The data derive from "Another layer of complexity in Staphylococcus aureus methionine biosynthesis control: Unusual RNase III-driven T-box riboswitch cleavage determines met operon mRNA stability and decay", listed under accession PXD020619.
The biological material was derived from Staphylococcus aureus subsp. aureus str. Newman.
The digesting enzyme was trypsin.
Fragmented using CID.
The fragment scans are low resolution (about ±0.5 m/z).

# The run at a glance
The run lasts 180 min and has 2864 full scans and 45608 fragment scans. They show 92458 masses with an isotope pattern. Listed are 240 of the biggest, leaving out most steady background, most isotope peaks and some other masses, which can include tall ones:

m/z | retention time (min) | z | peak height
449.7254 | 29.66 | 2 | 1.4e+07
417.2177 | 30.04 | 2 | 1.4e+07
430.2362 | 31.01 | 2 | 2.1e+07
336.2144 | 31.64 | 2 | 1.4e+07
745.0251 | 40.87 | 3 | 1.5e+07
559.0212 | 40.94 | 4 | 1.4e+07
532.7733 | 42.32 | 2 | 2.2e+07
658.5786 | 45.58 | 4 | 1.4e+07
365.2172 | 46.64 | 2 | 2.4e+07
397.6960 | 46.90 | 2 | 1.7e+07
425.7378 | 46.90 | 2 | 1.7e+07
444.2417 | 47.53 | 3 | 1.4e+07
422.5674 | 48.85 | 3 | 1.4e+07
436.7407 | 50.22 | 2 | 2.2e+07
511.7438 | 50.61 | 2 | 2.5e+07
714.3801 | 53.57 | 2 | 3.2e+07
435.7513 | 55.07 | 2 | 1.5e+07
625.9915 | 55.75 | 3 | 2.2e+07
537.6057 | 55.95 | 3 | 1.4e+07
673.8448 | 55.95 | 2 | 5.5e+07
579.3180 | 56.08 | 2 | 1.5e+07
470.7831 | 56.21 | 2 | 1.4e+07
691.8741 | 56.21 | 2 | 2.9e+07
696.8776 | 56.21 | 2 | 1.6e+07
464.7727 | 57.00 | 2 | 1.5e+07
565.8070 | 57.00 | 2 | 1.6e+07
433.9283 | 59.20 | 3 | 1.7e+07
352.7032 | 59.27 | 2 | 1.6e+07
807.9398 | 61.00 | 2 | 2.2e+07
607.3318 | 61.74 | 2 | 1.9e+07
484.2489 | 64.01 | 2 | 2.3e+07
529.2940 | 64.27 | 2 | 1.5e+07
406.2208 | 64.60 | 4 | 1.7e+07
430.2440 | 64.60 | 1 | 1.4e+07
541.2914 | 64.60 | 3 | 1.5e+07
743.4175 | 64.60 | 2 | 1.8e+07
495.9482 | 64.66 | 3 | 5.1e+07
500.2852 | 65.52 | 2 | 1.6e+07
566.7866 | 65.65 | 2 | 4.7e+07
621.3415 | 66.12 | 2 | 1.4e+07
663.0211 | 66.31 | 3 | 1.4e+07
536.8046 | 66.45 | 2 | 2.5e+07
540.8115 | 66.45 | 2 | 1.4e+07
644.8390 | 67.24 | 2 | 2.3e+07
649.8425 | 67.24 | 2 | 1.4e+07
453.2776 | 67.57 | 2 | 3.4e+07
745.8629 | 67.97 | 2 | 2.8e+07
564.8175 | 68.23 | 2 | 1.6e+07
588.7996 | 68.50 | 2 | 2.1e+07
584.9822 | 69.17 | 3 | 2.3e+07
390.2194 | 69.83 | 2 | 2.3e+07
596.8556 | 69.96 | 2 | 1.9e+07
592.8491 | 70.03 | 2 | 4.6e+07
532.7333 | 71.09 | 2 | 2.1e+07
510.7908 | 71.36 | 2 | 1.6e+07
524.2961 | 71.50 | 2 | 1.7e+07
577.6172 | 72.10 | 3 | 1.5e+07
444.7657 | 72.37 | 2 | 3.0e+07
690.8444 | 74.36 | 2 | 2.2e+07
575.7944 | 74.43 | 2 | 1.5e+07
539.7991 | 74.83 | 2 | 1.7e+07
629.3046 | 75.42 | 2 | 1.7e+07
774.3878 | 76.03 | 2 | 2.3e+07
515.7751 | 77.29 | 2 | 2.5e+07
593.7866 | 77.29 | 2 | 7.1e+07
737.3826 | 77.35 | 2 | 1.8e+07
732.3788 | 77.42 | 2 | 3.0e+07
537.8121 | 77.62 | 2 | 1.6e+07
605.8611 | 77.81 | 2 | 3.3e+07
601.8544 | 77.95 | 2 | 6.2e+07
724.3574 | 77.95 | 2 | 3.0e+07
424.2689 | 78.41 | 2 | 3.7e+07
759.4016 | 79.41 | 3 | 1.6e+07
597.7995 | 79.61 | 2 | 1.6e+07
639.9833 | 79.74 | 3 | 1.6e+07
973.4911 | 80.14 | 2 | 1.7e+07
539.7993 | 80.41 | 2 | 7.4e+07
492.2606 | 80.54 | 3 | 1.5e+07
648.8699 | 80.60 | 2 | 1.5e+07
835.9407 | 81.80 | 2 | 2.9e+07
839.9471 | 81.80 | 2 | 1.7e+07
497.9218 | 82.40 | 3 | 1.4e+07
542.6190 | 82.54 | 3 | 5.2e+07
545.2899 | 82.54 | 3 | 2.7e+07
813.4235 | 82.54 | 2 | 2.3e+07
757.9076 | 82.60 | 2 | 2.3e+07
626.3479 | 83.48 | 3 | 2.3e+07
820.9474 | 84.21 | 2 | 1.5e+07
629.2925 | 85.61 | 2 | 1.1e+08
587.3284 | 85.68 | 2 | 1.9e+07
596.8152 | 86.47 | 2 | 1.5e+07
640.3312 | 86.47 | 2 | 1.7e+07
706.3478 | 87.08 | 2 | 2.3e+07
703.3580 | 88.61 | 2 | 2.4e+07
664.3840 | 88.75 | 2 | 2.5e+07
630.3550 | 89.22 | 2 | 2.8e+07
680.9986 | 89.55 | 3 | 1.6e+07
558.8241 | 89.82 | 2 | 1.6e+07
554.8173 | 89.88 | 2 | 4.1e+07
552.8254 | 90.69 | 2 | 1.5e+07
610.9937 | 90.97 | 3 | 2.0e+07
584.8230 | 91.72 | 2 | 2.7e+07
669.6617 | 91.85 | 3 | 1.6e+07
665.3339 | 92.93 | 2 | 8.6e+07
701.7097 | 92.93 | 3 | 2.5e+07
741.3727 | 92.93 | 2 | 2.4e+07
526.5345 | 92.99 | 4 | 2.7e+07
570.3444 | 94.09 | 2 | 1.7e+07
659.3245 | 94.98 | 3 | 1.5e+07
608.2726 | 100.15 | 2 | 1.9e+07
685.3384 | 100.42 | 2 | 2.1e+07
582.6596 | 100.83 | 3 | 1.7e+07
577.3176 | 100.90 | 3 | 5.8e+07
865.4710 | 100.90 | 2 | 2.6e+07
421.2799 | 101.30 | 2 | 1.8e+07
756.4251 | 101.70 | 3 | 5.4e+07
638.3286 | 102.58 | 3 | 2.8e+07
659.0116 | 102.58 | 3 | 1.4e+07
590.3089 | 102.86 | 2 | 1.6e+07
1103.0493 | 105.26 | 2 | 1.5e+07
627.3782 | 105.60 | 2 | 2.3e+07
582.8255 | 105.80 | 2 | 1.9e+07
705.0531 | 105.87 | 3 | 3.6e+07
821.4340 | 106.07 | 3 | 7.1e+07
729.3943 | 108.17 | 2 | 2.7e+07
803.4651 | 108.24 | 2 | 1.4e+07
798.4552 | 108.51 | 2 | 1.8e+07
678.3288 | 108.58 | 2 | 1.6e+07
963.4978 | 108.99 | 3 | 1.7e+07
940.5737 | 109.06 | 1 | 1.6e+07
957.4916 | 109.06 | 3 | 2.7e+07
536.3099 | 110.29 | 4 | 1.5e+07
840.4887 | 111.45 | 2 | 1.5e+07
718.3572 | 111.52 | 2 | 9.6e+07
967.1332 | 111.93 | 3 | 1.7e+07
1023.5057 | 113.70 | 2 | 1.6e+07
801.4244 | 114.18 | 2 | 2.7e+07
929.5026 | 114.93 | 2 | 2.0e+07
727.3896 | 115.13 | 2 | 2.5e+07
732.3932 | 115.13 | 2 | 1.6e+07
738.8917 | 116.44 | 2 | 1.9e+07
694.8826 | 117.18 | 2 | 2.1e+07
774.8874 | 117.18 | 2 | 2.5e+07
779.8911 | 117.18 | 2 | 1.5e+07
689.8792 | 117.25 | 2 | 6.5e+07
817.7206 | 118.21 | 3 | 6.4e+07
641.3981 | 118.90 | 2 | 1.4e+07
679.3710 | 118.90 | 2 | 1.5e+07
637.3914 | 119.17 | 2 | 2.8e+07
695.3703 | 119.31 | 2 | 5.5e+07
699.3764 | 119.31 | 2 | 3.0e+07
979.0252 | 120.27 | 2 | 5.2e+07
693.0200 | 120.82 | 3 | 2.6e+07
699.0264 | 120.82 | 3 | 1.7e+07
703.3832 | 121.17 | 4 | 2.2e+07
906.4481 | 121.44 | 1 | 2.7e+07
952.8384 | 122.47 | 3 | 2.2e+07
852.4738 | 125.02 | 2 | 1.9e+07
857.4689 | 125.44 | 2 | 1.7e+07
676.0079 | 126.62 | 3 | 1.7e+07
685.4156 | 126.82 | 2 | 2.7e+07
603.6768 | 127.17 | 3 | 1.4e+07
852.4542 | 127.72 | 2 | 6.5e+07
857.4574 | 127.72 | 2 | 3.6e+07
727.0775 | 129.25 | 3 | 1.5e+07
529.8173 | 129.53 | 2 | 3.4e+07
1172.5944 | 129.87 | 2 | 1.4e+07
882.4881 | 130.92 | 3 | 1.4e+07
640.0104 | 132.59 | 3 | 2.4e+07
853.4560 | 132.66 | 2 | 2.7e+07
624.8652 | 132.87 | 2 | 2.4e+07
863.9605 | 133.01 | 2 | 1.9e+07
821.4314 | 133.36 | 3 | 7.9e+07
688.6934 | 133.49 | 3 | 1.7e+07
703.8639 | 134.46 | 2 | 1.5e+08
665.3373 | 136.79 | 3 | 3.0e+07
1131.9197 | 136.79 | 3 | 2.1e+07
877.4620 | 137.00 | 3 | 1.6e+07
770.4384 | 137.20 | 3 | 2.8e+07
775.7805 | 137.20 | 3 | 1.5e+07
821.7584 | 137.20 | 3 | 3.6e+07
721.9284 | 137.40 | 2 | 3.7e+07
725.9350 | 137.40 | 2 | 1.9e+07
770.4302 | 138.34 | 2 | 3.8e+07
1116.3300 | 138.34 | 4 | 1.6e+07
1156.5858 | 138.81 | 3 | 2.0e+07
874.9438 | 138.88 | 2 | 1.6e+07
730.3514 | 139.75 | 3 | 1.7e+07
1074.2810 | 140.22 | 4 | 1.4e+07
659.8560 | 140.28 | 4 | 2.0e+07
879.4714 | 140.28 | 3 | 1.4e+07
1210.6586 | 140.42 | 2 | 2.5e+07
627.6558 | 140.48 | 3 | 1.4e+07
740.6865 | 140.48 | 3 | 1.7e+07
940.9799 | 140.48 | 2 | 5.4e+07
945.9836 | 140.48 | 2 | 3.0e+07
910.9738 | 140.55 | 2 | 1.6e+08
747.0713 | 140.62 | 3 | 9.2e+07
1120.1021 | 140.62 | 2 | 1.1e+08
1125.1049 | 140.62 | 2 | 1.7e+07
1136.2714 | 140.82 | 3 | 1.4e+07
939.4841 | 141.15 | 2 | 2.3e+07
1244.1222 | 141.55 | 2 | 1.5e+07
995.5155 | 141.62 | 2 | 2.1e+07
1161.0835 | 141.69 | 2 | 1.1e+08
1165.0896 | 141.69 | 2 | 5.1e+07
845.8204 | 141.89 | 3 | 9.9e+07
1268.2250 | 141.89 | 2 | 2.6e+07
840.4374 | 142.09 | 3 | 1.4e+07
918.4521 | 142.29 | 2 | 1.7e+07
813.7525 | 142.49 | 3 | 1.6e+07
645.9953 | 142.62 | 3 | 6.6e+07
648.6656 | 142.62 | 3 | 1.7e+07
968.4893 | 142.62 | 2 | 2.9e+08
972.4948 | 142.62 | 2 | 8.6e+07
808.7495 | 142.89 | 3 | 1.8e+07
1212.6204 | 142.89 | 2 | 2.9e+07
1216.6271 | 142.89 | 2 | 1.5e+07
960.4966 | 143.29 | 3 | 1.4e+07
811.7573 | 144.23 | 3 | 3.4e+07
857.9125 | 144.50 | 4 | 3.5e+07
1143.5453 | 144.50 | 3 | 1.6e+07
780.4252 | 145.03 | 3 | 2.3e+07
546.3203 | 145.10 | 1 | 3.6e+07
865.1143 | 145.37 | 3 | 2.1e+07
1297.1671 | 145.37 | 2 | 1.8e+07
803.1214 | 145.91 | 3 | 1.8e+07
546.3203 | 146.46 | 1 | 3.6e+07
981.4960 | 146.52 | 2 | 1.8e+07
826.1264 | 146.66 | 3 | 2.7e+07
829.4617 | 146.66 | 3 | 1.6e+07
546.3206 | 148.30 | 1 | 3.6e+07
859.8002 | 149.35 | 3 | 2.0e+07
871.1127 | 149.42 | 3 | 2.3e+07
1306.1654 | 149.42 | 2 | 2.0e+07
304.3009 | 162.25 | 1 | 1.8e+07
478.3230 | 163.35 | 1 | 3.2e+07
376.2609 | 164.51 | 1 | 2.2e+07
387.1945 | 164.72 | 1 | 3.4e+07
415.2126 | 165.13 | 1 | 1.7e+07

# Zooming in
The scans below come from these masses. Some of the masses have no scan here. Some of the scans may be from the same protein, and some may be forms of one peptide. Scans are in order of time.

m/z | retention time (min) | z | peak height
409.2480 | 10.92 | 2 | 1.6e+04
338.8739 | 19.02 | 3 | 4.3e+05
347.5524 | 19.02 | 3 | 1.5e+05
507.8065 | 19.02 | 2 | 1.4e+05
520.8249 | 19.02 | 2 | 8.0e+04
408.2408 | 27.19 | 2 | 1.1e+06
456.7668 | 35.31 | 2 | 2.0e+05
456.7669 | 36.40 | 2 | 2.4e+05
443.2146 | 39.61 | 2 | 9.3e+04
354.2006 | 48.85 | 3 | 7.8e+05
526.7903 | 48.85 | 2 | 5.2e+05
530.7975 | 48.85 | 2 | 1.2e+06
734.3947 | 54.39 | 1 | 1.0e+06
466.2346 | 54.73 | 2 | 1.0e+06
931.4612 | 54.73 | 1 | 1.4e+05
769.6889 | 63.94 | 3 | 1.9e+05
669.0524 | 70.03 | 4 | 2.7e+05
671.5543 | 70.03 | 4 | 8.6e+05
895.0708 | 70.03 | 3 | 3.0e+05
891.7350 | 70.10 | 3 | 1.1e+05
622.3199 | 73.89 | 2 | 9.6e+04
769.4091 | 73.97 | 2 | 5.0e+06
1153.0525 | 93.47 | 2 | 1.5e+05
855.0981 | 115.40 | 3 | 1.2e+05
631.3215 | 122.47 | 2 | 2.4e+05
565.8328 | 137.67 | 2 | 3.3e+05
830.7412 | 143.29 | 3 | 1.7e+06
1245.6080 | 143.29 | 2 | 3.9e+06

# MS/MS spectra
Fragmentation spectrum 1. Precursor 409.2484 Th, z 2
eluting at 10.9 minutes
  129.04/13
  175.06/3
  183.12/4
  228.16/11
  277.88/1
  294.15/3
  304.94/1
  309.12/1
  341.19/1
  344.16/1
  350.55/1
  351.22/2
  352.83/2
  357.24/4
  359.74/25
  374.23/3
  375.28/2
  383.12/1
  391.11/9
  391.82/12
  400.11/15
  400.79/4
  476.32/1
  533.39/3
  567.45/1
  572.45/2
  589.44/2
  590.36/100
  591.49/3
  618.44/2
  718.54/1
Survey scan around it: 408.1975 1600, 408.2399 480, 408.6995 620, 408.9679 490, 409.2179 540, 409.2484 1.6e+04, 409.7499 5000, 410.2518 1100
Candidate: VKGGTVTR (99%)
From: Large ribosomal subunit protein bL20 (rplT, A6QHL2)
Fragment matches: 175.06 is y1+; 228.16 is b2+; 357.24 is y3-H2O+; 359.74 is y7++; 375.28 is y3+; 400.11 is parent-H2O++; 533.39 is y5+; 590.36 is y6+; 591.49 is y6+ isotope

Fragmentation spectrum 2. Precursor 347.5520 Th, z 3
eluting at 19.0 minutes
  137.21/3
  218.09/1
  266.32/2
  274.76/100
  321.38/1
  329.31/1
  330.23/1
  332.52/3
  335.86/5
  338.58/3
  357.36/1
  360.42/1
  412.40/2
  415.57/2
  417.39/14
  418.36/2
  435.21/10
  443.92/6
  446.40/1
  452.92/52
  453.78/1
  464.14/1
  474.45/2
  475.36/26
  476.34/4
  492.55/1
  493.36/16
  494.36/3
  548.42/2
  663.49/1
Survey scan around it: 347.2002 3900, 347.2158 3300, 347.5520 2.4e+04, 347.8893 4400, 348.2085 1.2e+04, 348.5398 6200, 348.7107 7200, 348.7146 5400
Candidate: K[Label:13C(6)15N(2)]AGIDINR[Label:13C(6)15N(4)]K[Label:13C(6)15N(2)] (99%)
From: Large ribosomal subunit protein bL20 (rplT, A6QHL2)
Fragment matches: 137.21 is y1-H2O+; 274.76 is y4++; 332.52 is y5++; 417.39 is y7++ or y3-H2O+; 435.21 is y3+; 452.92 is y8++; 475.36 is b5-H2O+; 493.36 is b5+; 494.36 is b5+ isotope

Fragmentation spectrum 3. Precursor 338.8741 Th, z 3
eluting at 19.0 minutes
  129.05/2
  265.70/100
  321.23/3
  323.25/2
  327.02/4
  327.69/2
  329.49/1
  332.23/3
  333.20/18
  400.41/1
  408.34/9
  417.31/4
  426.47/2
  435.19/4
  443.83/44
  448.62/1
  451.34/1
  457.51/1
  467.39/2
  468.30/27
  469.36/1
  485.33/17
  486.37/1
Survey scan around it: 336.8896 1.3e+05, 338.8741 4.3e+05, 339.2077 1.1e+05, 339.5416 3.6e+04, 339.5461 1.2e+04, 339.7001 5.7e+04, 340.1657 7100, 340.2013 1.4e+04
Candidate: KAGIDINRK (99%)
From: Large ribosomal subunit protein bL20 (rplT, A6QHL2)
Fragment matches: 265.70 is y4++; 333.20 is parent-H2O+++; 408.34 is y7++; 417.31 is y3+; 443.83 is y8++; 468.30 is b5-NH3+; 469.36 is b5-NH3+ isotope; 485.33 is b5+; 486.37 is b5+ isotope

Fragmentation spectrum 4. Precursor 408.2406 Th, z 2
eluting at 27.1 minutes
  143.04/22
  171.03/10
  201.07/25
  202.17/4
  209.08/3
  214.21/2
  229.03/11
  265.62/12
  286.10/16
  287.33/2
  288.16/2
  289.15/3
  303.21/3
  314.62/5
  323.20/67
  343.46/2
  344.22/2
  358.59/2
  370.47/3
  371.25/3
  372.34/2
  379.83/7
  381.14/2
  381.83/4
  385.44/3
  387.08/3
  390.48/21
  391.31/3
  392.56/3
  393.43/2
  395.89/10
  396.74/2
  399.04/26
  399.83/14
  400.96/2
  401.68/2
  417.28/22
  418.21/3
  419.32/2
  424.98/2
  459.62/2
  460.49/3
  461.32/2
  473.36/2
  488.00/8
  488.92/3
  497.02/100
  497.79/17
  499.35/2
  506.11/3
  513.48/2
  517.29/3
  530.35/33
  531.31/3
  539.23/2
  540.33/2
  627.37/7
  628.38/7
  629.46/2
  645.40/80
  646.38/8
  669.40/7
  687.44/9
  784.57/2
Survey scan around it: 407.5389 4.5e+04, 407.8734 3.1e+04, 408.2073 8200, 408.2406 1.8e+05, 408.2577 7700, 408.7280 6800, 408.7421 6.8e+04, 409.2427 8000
Against scan 3, the neutral mass is about 199.13 Da lighter. Recurring here: scan 3's y3+ and y4++. Moved by the same mass: scan 3's b5+ to 286.10 (b3+ here).
Candidate: GIDINRK (98%)
From: Large ribosomal subunit protein bL20 (rplT, A6QHL2)
Fragment matches: 143.04 is a2+; 171.03 is b2+; 265.62 is y4++; 286.10 is b3+; 303.21 is y2+; 323.20 is y5++; 379.83 is y6++; 417.28 is y3+; 418.21 is y3+ isotope; 530.35 is y4+; 531.31 is y4+ isotope; 627.37 is y5-H2O+; 628.38 is y5-NH3+; 629.46 is y5-NH3+ isotope; 645.40 is y5+; 646.38 is y5+ isotope; 669.40 is b6+

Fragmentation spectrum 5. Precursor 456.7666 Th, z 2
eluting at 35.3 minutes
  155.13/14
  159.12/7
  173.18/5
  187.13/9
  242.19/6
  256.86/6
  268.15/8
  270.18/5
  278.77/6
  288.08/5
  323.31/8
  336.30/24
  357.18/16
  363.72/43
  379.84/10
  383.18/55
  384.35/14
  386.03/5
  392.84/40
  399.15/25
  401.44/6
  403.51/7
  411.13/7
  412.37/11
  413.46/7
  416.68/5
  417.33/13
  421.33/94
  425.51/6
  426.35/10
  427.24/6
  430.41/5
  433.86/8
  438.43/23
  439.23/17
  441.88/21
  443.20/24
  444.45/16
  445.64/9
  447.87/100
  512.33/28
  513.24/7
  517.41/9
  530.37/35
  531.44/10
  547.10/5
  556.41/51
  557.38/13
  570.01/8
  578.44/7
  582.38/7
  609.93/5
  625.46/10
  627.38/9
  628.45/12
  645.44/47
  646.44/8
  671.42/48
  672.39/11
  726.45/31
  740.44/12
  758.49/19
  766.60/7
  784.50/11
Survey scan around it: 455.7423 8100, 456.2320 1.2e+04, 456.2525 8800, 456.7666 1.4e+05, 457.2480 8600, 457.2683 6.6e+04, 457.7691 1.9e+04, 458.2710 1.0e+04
Relative to scan 4, this peptide measures about 97.05 Da heavier. The peaks in common include scan 4's y3+, y4+, y5+, y5++ and y6++. Moved by the same mass: that scan's b2+ to 268.15 (b3+ here), b3+ to 383.18 (b4+ here), b6+ to 766.60 (b7+ here).
Candidate: [Delta:H(2)C(2)]-AGIDINRK (60%)
From: Large ribosomal subunit protein bL20 (rplT, A6QHL2), if the peptide is right
Fragment matches: 155.13 is b2+; 268.15 is b3+; 323.31 is y5++; 379.84 is y6++; 383.18 is b4+; 384.35 is b4+ isotope; 417.33 is y3+; 447.87 is parent-H2O++; 530.37 is y4+; 531.44 is y4+ isotope; 582.38 is a6+; 627.38 is y5-H2O+; 645.44 is y5+; 646.44 is y5+ isotope; 740.44 is y6-H2O+; 758.49 is y6+; 766.60 is b7+

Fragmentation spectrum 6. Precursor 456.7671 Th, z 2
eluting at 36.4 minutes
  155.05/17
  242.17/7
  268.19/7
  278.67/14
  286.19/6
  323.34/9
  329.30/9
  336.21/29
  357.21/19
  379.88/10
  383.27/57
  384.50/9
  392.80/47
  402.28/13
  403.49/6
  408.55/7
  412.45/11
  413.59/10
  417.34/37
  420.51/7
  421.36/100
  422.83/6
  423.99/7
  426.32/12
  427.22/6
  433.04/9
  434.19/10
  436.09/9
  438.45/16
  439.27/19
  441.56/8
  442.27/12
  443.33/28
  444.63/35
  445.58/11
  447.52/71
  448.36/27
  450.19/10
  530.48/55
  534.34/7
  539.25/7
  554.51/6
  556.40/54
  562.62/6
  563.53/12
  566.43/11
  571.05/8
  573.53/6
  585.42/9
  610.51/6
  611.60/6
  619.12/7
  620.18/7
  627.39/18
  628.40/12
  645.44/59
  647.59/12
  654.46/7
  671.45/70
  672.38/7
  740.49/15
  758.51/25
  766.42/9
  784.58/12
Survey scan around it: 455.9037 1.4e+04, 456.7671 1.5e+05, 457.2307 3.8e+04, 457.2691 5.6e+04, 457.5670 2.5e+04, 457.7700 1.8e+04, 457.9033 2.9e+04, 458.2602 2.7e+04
Candidate: no peptide assigned

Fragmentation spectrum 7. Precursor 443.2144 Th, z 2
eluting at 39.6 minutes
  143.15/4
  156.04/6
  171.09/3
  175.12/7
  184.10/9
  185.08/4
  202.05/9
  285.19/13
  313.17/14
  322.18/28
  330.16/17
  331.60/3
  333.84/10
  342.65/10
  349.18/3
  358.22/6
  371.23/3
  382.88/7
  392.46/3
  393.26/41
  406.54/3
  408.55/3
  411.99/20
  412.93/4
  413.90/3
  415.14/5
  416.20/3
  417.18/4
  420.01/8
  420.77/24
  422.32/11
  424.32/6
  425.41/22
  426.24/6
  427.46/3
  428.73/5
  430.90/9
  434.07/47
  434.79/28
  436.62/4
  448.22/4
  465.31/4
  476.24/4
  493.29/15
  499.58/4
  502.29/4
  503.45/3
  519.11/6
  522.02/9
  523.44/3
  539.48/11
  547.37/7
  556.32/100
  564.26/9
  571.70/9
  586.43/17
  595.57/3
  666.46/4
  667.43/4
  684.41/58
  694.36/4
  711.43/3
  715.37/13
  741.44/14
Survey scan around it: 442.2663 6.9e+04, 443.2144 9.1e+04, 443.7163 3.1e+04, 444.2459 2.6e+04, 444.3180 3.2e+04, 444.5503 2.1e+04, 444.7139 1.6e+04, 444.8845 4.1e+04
Candidate: [Carbamidomethyl]-SGQYAFR (85%)
From: Large ribosomal subunit protein bL20 (rplT, A6QHL2)
Fragment matches: 175.12 is y1+; 184.10 is b2-H2O+; 202.05 is b2+; 313.17 is b3-NH3+; 322.18 is y2+; 330.16 is b3+; 342.65 is y5++; 371.23 is y6++; 393.26 is y3+; 434.07 is parent-H2O++; 476.24 is b4-NH3+; 493.29 is b4+; 556.32 is y4+; 564.26 is b5+; 667.43 is y5-NH3+; 684.41 is y5+; 694.36 is b6-NH3+; 711.43 is b6+; 741.44 is y6+

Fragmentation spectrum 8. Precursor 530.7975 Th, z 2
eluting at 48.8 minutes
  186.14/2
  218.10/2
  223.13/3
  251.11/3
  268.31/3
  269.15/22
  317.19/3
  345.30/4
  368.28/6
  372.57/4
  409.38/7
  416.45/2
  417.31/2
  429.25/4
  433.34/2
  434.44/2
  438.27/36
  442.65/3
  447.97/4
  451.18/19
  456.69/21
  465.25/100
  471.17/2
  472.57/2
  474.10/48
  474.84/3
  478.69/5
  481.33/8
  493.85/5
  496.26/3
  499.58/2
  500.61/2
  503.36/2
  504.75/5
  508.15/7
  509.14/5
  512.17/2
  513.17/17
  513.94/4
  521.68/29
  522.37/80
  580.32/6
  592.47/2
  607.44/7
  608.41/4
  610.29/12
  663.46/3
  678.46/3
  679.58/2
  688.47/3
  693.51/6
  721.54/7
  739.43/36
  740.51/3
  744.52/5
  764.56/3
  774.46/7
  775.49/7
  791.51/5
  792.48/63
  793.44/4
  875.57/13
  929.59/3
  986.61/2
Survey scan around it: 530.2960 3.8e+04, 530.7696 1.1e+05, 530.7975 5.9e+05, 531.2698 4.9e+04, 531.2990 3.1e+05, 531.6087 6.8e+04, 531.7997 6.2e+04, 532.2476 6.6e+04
Candidate: NAK[Label:13C(6)15N(2)]EELVHI (99%)
From: Uncharacterized protein (NWMN_1739, A0A0H3KDJ8)
Fragment matches: 186.14 is b2+; 269.15 is y2+; 368.28 is y3+; 433.34 is b4-H2O+; 438.27 is y7++; 451.18 is b4+; 465.25 is b8++; 474.10 is y8++; 481.33 is y4+; 521.68 is parent-H2O++; 580.32 is b5+; 592.47 is y5-H2O+; 610.29 is y5+; 693.51 is b6+; 739.43 is y6+; 740.51 is y6+ isotope; 774.46 is b7-H2O+; 775.49 is b7-NH3+; 792.48 is b7+; 793.44 is b7+ isotope; 875.57 is y7+

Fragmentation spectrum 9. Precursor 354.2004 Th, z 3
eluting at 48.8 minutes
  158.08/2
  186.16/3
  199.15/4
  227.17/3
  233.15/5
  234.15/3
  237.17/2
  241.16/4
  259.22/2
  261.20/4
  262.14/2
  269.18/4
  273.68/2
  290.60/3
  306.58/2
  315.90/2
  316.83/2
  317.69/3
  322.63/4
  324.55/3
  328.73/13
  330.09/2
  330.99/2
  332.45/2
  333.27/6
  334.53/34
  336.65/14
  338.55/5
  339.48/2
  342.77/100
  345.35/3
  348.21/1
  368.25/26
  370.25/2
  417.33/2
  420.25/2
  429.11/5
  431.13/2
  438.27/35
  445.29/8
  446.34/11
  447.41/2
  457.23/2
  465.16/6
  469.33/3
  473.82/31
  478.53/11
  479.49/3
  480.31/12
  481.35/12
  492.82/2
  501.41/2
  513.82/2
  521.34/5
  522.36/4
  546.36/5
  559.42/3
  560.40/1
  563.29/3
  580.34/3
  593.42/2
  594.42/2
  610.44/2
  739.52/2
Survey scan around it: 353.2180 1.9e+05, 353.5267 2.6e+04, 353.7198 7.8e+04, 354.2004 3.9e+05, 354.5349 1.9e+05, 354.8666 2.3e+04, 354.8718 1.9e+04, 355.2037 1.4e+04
Same neutral mass as scan 8, at another charge and at about the same time. Recurring here: that scan's b2+, b5+, y2+, y3+, y4+, y6+, y7++ and y8++.
Candidate: NAK[Label:13C(6)15N(2)]EELVHI (99%)
From: Uncharacterized protein (NWMN_1739, A0A0H3KDJ8)
Fragment matches: 186.16 is b2+; 241.16 is y4++; 269.18 is y2+; 368.25 is y3+; 438.27 is y7++; 473.82 is y8++; 481.35 is y4+; 580.34 is b5+; 739.52 is y6+

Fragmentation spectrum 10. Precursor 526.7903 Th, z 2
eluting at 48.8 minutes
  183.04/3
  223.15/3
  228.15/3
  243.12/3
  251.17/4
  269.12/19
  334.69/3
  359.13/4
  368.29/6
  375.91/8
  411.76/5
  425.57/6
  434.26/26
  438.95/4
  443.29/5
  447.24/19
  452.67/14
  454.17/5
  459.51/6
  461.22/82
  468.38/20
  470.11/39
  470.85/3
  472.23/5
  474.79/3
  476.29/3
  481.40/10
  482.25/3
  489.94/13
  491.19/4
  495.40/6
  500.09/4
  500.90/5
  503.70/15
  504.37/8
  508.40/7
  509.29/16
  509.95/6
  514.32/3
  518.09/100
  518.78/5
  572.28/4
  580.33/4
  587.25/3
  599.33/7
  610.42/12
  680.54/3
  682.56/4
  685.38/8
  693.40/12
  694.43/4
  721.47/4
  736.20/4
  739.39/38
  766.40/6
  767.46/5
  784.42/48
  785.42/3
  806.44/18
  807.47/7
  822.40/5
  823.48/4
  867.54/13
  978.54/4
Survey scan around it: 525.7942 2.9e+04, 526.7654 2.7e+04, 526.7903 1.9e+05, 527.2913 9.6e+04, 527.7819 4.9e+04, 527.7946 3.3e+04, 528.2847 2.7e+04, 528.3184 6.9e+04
Against scan 9, the neutral mass is about 8.01 Da lighter. The peaks in common include scan 9's y2+, y3+, y4+ and y6+. Shifted by that mass, divided by the ion's charge: that scan's b5+ to 572.28, y7++ to 434.26, y8++ to 470.11.
Candidate: NAKEELVHI (99%)
From: Uncharacterized protein (NWMN_1739, A0A0H3KDJ8)
Fragment matches: 251.17 is y2-H2O+; 269.12 is y2+; 368.29 is y3+; 434.26 is y7++; 443.29 is b4+; 461.22 is b8++; 470.11 is y8++; 481.40 is y4+; 482.25 is y4+ isotope; 518.09 is parent-H2O++; 572.28 is b5+; 610.42 is y5+; 685.38 is b6+; 721.47 is y6-H2O+; 739.39 is y6+; 766.40 is b7-H2O+; 784.42 is b7+; 785.42 is b7+ isotope; 867.54 is y7+

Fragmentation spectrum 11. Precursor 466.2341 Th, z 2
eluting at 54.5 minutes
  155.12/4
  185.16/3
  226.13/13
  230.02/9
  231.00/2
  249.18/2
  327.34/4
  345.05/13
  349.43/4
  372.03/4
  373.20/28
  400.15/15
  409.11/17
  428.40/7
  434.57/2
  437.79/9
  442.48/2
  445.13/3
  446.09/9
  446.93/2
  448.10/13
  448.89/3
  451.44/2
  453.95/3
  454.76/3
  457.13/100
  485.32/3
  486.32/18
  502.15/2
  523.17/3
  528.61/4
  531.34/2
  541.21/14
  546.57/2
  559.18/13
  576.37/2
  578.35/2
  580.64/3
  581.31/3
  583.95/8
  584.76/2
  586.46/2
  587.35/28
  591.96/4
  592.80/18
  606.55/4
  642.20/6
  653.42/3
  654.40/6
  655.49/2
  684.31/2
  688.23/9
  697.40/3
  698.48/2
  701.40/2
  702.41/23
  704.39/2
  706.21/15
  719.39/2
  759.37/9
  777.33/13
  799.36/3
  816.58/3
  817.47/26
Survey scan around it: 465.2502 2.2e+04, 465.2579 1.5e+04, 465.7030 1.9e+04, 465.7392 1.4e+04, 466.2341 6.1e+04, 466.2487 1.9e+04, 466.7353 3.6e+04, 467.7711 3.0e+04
Candidate: GGDDTLFAK[Label:13C(6)15N(2)] (99%)
From: Large ribosomal subunit protein bL27 (rpmA, A6QHI7)
Fragment matches: 155.12 is y1+; 226.13 is y2+; 230.02 is b3+; 345.05 is b4+; 373.20 is y3+; 400.15 is y7-H2O++; 409.11 is y7++; 437.79 is y8++; 446.09 is b5+; 446.93 is b5+ isotope; 457.13 is parent-H2O++; 486.32 is y4+; 541.21 is b6-H2O+; 559.18 is b6+; 587.35 is y5+; 684.31 is y6-H2O+; 688.23 is b7-H2O+; 702.41 is y6+; 706.21 is b7+; 759.37 is b8-H2O+; 777.33 is b8+; 799.36 is y7-H2O+; 817.47 is y7+

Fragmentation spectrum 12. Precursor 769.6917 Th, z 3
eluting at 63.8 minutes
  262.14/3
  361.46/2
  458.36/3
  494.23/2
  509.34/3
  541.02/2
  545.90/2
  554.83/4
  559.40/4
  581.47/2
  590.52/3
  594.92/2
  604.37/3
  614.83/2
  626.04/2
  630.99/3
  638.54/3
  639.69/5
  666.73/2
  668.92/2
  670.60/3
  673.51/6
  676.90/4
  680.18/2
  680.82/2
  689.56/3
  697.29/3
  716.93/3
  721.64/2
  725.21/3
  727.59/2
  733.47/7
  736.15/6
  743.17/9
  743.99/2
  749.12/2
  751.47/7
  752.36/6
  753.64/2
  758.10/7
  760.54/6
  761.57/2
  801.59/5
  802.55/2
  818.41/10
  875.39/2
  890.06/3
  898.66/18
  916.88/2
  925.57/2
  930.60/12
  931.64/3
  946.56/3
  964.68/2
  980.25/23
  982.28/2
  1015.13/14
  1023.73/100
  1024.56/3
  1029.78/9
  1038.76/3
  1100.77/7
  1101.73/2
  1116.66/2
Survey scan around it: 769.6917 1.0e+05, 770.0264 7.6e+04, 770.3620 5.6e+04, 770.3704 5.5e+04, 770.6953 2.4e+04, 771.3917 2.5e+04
Candidate: TC[Carbamidomethyl]SYC[Carbamidomethyl]NGAGHVAVEQNTILGR (99%)
From: Chaperone protein DnaJ (dnaJ, A6QHC2)
Fragment matches: 262.14 is b2+; 458.36 is y4+; 554.83 is b10++; 559.40 is y5+; 604.37 is b11++; 673.51 is y6+; 801.59 is y7+; 802.55 is y7+ isotope; 898.66 is y17++; 930.60 is y8+; 931.64 is y8+ isotope; 980.25 is y18++; 1023.73 is y19++; 1029.78 is y9+ or b19-H2O++; 1038.76 is b19++; 1100.77 is y10+; 1101.73 is y10+ isotope

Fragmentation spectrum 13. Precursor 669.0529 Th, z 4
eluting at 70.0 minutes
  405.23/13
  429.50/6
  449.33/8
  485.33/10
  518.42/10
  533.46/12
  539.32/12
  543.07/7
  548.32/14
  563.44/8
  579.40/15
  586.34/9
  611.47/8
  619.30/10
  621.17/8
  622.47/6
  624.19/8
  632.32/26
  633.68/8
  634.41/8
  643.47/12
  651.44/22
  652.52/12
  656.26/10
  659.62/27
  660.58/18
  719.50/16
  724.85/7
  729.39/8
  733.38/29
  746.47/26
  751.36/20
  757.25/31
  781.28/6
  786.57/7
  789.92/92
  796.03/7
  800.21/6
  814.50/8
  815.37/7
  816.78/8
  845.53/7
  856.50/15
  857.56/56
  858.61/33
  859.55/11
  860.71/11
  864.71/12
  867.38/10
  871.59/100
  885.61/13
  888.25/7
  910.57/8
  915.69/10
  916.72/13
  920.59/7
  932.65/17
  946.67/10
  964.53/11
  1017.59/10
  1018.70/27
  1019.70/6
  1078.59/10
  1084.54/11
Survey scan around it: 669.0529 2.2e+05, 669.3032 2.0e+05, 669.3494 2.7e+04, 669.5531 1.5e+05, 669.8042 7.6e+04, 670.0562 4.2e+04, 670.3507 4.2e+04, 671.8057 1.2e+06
Candidate: NHC[Carbamidomethyl]AYPNHAPTSDIYWNNIETR (90%)
From: Uncharacterized protein (NWMN_1739, A0A0H3KDJ8)
Fragment matches: 405.23 is y3+; 429.50 is b7++; 518.42 is y4+; 533.46 is b9++; 632.32 is y5+ or b11++; 729.39 is y6-NH3+; 733.38 is b13++; 746.47 is y6+; 757.25 is b19+++; 789.92 is b14++; 796.03 is y13-H2O++; 857.56 is b7+; 858.61 is b7+ isotope; 871.59 is b15++; 932.65 is y7+; 964.53 is b16++; 1078.59 is b18++ or y8-NH3+

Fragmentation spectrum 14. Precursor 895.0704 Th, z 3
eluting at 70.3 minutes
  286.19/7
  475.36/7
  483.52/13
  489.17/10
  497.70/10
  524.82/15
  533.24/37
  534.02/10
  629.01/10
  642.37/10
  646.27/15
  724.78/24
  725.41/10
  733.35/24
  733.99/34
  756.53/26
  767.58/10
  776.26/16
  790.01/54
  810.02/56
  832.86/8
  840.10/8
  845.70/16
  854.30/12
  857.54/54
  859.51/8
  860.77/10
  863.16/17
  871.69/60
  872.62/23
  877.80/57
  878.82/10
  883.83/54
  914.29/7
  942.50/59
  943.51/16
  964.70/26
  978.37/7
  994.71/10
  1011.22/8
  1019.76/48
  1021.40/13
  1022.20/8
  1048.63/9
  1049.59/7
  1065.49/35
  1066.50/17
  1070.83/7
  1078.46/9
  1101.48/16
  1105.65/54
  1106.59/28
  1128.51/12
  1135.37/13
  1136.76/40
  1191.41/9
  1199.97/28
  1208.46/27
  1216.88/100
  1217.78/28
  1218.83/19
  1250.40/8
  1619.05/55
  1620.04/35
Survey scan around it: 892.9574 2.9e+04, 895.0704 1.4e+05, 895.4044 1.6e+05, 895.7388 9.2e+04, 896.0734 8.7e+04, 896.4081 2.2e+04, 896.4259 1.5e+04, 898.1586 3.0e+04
Compared with scan 13, the neutral mass is about 10.01 Da heavier. The peaks in common include that scan's b7+, b9++, b13++, b14++, b15++ and b16++. Moved by the same mass: that scan's y6+ to 756.53, y7+ to 942.50.
Candidate: NHC[Carbamidomethyl]AYPNHAPTSDIYWNNIETR[Label:13C(6)15N(4)] (99%)
From: Uncharacterized protein (NWMN_1739, A0A0H3KDJ8)
Fragment matches: 286.19 is y2+; 483.52 is b4+ or b13-H2O+++; 497.70 is b8++; 533.24 is b9++; 642.37 is y5+; 646.27 is b5+; 725.41 is b6-H2O+; 733.35 is b13++; 756.53 is y6+; 790.01 is b14++; 810.02 is y13++; 845.70 is y14++; 857.54 is b7+; 871.69 is b15++; 914.29 is y15++; 942.50 is y7+; 943.51 is y7+ isotope; 964.70 is b16++; 994.71 is b8+; 1019.76 is y17++; 1021.40 is b17++; 1048.63 is b9-NH3+; 1049.59 is b9-NH3+ isotope; 1065.49 is b9+; 1066.50 is b9+ isotope; 1078.46 is b18++; 1101.48 is y18++; 1105.65 is y8+; 1106.59 is y8+ isotope; 1135.37 is b19++; 1136.76 is y19++; 1199.97 is b20++; 1216.88 is y20++; 1250.40 is b21++; 1619.05 is y13+; 1620.04 is y13+ isotope

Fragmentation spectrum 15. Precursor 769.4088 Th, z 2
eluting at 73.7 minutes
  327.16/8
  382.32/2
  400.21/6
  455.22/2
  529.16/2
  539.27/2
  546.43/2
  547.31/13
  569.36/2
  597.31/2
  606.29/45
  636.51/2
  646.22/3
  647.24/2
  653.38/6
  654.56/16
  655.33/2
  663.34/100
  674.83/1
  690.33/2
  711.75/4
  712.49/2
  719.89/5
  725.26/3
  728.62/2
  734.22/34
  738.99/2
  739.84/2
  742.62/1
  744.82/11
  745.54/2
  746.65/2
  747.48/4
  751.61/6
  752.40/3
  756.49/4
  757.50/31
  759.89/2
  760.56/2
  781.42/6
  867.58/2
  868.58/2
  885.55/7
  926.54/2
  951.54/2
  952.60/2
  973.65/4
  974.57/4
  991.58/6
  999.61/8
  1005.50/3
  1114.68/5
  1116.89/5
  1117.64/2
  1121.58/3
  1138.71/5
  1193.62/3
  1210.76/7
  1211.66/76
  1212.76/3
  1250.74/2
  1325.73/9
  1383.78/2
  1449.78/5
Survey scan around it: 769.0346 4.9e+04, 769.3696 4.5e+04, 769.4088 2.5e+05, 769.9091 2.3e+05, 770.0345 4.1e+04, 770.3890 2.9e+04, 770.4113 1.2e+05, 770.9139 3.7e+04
Candidate: VLNPDNQPIFGTSK[Label:13C(6)15N(2)] (99%)
From: Uncharacterized protein (NWMN_1739, A0A0H3KDJ8)
Fragment matches: 327.16 is b3+; 382.32 is y4-H2O+; 400.21 is y4+; 539.27 is b5+; 547.31 is y5+; 606.29 is y11++; 653.38 is b6+; 654.56 is y12-H2O++; 663.34 is y12++; 719.89 is y13++; 757.50 is y7+; 781.42 is b7+; 867.58 is y8-H2O+; 885.55 is y8+; 973.65 is b9-H2O+; 991.58 is b9+; 999.61 is y9+; 1114.68 is y10+; 1121.58 is b10-NH3+; 1138.71 is b10+; 1193.62 is y11-H2O+; 1211.66 is y11+; 1212.76 is y11+ isotope; 1325.73 is y12+; 1383.78 is b13+

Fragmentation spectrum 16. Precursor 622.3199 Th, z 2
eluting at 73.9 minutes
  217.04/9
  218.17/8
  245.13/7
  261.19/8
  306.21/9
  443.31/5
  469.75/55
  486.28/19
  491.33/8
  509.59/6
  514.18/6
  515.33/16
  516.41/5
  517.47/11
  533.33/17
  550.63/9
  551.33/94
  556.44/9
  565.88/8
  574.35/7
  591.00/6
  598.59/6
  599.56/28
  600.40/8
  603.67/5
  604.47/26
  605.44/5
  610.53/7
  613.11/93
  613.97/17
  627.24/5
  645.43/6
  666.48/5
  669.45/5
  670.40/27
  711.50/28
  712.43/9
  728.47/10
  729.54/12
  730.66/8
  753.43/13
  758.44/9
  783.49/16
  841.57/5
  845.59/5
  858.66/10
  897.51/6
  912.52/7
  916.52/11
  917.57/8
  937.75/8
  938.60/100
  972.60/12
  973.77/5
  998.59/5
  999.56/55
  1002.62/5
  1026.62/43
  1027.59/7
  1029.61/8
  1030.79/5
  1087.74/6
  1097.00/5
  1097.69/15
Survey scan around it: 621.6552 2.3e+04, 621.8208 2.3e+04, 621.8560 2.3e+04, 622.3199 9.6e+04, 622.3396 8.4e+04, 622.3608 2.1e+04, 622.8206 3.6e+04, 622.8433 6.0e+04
Candidate: MLSEIAISDEK[Label:13C(6)15N(2)] (99%)
From: Large ribosomal subunit protein bL20 (rplT, A6QHL2)
Fragment matches: 217.04 is a2+; 245.13 is b2+; 443.31 is b4-H2O+; 486.28 is y4+; 491.33 is y9-H2O++; 574.35 is b5+; 613.11 is parent-H2O++; 645.43 is b6+; 670.40 is y6+; 758.44 is b7+; 783.49 is y7+; 845.59 is b8+; 912.52 is y8+; 999.56 is y9+

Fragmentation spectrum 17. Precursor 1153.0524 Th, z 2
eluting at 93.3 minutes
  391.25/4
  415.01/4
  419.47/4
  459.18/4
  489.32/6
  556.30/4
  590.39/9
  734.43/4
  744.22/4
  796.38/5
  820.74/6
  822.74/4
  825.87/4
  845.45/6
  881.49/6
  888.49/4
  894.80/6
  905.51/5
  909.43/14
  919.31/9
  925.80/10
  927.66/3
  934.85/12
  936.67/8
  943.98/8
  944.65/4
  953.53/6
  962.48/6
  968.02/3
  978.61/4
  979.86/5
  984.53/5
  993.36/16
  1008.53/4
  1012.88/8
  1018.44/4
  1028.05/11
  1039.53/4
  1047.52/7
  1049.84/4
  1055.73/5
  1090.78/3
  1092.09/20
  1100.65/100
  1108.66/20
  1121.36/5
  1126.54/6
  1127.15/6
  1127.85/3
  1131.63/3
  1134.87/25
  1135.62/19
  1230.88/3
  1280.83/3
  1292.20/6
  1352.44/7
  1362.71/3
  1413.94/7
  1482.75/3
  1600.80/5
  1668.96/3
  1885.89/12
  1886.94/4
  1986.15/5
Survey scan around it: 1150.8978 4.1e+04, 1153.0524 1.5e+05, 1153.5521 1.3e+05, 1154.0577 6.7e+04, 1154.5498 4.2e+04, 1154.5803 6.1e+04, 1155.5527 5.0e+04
Candidate: not identified

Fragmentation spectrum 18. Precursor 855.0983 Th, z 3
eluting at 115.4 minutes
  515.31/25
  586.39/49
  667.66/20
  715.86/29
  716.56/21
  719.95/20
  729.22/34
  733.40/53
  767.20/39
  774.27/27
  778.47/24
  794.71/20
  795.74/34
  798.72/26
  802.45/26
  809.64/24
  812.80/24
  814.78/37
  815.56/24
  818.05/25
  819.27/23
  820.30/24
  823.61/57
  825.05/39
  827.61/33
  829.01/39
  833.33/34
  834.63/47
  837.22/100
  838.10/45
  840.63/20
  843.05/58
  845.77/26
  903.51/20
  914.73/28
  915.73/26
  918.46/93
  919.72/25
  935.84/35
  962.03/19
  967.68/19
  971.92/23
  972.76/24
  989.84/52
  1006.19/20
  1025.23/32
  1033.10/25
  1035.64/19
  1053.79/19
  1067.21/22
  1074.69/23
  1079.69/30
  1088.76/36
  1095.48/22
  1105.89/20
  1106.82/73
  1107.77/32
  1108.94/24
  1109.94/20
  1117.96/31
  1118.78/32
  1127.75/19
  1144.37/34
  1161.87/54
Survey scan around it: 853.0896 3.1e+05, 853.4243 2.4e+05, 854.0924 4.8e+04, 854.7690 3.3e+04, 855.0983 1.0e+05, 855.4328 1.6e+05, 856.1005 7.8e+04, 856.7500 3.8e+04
Candidate: none found

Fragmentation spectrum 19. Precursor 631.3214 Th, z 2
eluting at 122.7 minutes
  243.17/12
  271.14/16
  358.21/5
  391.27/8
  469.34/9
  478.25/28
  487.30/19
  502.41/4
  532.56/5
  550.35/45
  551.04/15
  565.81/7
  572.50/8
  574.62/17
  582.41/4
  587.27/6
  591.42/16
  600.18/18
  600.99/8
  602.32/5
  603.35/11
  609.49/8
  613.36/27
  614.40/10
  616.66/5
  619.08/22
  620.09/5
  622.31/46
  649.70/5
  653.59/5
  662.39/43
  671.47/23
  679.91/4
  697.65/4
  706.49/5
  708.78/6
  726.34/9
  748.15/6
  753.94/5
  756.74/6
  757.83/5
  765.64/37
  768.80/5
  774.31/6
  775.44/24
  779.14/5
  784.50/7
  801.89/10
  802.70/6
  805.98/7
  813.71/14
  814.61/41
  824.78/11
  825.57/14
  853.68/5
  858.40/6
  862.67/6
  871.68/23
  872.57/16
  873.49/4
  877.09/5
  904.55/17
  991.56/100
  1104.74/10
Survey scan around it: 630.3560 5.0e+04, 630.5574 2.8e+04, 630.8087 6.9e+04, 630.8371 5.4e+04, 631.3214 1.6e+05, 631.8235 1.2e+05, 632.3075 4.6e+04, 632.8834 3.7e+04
Candidate: [Delta:H(2)C(2)]-MLSEIAISDEK (75%)
From: Large ribosomal subunit protein bL20 (rplT, A6QHL2), if the peptide is right
Fragment matches: 243.17 is a2+; 271.14 is b2+; 358.21 is b3+; 391.27 is y3+; 469.34 is b4-H2O+; 478.25 is y4+; 487.30 is b4+; 582.41 is b5-H2O+; 591.42 is y5+; 622.31 is parent-H2O++; 662.39 is y6+; 671.47 is b6+; 775.44 is y7+; 784.50 is b7+; 904.55 is y8+; 991.56 is y9+; 1104.74 is y10+

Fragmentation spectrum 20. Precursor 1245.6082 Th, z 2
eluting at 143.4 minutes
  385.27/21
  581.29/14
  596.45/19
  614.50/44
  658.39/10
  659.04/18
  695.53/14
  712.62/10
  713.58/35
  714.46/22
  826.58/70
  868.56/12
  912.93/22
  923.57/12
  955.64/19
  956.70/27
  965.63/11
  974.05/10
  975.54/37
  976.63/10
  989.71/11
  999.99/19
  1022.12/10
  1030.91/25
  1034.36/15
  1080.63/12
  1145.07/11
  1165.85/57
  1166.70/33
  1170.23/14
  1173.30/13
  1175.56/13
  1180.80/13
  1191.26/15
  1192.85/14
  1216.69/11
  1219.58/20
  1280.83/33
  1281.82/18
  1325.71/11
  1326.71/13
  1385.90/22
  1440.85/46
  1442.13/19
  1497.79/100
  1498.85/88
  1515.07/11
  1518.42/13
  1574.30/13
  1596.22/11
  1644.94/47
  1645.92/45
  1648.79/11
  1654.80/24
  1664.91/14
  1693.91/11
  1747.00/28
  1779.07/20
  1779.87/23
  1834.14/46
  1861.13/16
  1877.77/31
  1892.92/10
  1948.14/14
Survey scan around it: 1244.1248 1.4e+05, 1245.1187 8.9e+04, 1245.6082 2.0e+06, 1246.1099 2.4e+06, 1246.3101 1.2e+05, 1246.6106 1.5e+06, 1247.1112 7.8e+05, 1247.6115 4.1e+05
Candidate: DSEVLNSTFGC[Carbamidomethyl]DPLEIVQTISR[Label:13C(6)15N(4)] (99%)
From: Uncharacterized protein (NWMN_1739, A0A0H3KDJ8)
Fragment matches: 385.27 is y3+; 596.45 is y5-H2O+; 614.50 is y5+; 658.39 is b6+; 695.53 is y6-H2O+; 713.58 is y6+; 826.58 is y7+; 955.64 is y8+; 974.05 is y17++; 975.54 is b9-H2O+; 976.63 is b9-H2O+ isotope; 1030.91 is y18++; 1165.85 is y10+; 1166.70 is y10+ isotope; 1280.83 is y11+; 1281.82 is y11+ isotope; 1325.71 is b12+; 1440.85 is y12+; 1497.79 is y13+; 1498.85 is y13+ isotope; 1644.94 is y14+; 1645.92 is y14+ isotope; 1664.91 is b15+

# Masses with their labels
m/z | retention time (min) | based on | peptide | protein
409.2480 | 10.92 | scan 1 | VKGGTVTR | rplT
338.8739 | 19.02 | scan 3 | KAGIDINRK | rplT
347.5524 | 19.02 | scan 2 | K[Label:13C(6)15N(2)]AGIDINR[Label:13C(6)15N(4)]K[Label:13C(6)15N(2)] | rplT
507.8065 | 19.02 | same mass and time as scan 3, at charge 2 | KAGIDINRK | rplT
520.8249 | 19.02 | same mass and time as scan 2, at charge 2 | K[Label:13C(6)15N(2)]AGIDINR[Label:13C(6)15N(4)]K[Label:13C(6)15N(2)] | rplT
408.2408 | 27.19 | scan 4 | GIDINRK | rplT
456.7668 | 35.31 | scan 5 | [Delta:H(2)C(2)]-AGIDINRK (uncertain) | rplT, if the peptide is right
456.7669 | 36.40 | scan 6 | no label | -
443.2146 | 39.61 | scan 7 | [Carbamidomethyl]-SGQYAFR | rplT
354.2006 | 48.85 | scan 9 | NAK[Label:13C(6)15N(2)]EELVHI | Uncharacterized protein (A0A0H3KDJ8)
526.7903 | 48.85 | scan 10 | NAKEELVHI | Uncharacterized protein (A0A0H3KDJ8)
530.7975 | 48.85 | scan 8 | NAK[Label:13C(6)15N(2)]EELVHI | Uncharacterized protein (A0A0H3KDJ8)
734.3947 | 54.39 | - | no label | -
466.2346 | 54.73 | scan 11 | GGDDTLFAK[Label:13C(6)15N(2)] | rpmA
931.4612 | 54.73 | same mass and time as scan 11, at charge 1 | GGDDTLFAK[Label:13C(6)15N(2)] | rpmA
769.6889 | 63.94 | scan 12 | TC[Carbamidomethyl]SYC[Carbamidomethyl]NGAGHVAVEQNTILGR | dnaJ
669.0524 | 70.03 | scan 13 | NHC[Carbamidomethyl]AYPNHAPTSDIYWNNIETR | Uncharacterized protein (A0A0H3KDJ8)
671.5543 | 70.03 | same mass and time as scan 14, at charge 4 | NHC[Carbamidomethyl]AYPNHAPTSDIYWNNIETR[Label:13C(6)15N(4)] | Uncharacterized protein (A0A0H3KDJ8)
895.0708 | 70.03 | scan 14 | NHC[Carbamidomethyl]AYPNHAPTSDIYWNNIETR[Label:13C(6)15N(4)] | Uncharacterized protein (A0A0H3KDJ8)
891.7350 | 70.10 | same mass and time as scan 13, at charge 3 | NHC[Carbamidomethyl]AYPNHAPTSDIYWNNIETR | Uncharacterized protein (A0A0H3KDJ8)
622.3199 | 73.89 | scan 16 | MLSEIAISDEK[Label:13C(6)15N(2)] | rplT
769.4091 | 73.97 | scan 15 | VLNPDNQPIFGTSK[Label:13C(6)15N(2)] | Uncharacterized protein (A0A0H3KDJ8)
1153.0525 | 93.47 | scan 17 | no label | -
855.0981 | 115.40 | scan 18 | no label | -
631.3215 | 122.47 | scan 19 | [Delta:H(2)C(2)]-MLSEIAISDEK (uncertain) | rplT, if the peptide is right
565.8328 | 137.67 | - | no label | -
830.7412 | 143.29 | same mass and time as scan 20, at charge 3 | DSEVLNSTFGC[Carbamidomethyl]DPLEIVQTISR[Label:13C(6)15N(4)] | Uncharacterized protein (A0A0H3KDJ8)
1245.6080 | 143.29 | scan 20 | DSEVLNSTFGC[Carbamidomethyl]DPLEIVQTISR[Label:13C(6)15N(4)] | Uncharacterized protein (A0A0H3KDJ8)

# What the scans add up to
- Scans 1, 2, 3, 4, 7 and 16: 5 peptides of Large ribosomal subunit protein bL20 (rplT, A6QHL2). These scans cover residues 4-11, 42-48 and 85-104 of its 118 residues. Scans 5 and 19 may belong here too.
- Scans 8, 9, 10, 13, 14, 15 and 20: 4 peptides of Uncharacterized protein (NWMN_1739, A0A0H3KDJ8). These scans cover residues 63-106, 122-135 and 146-154 of its 154 residues.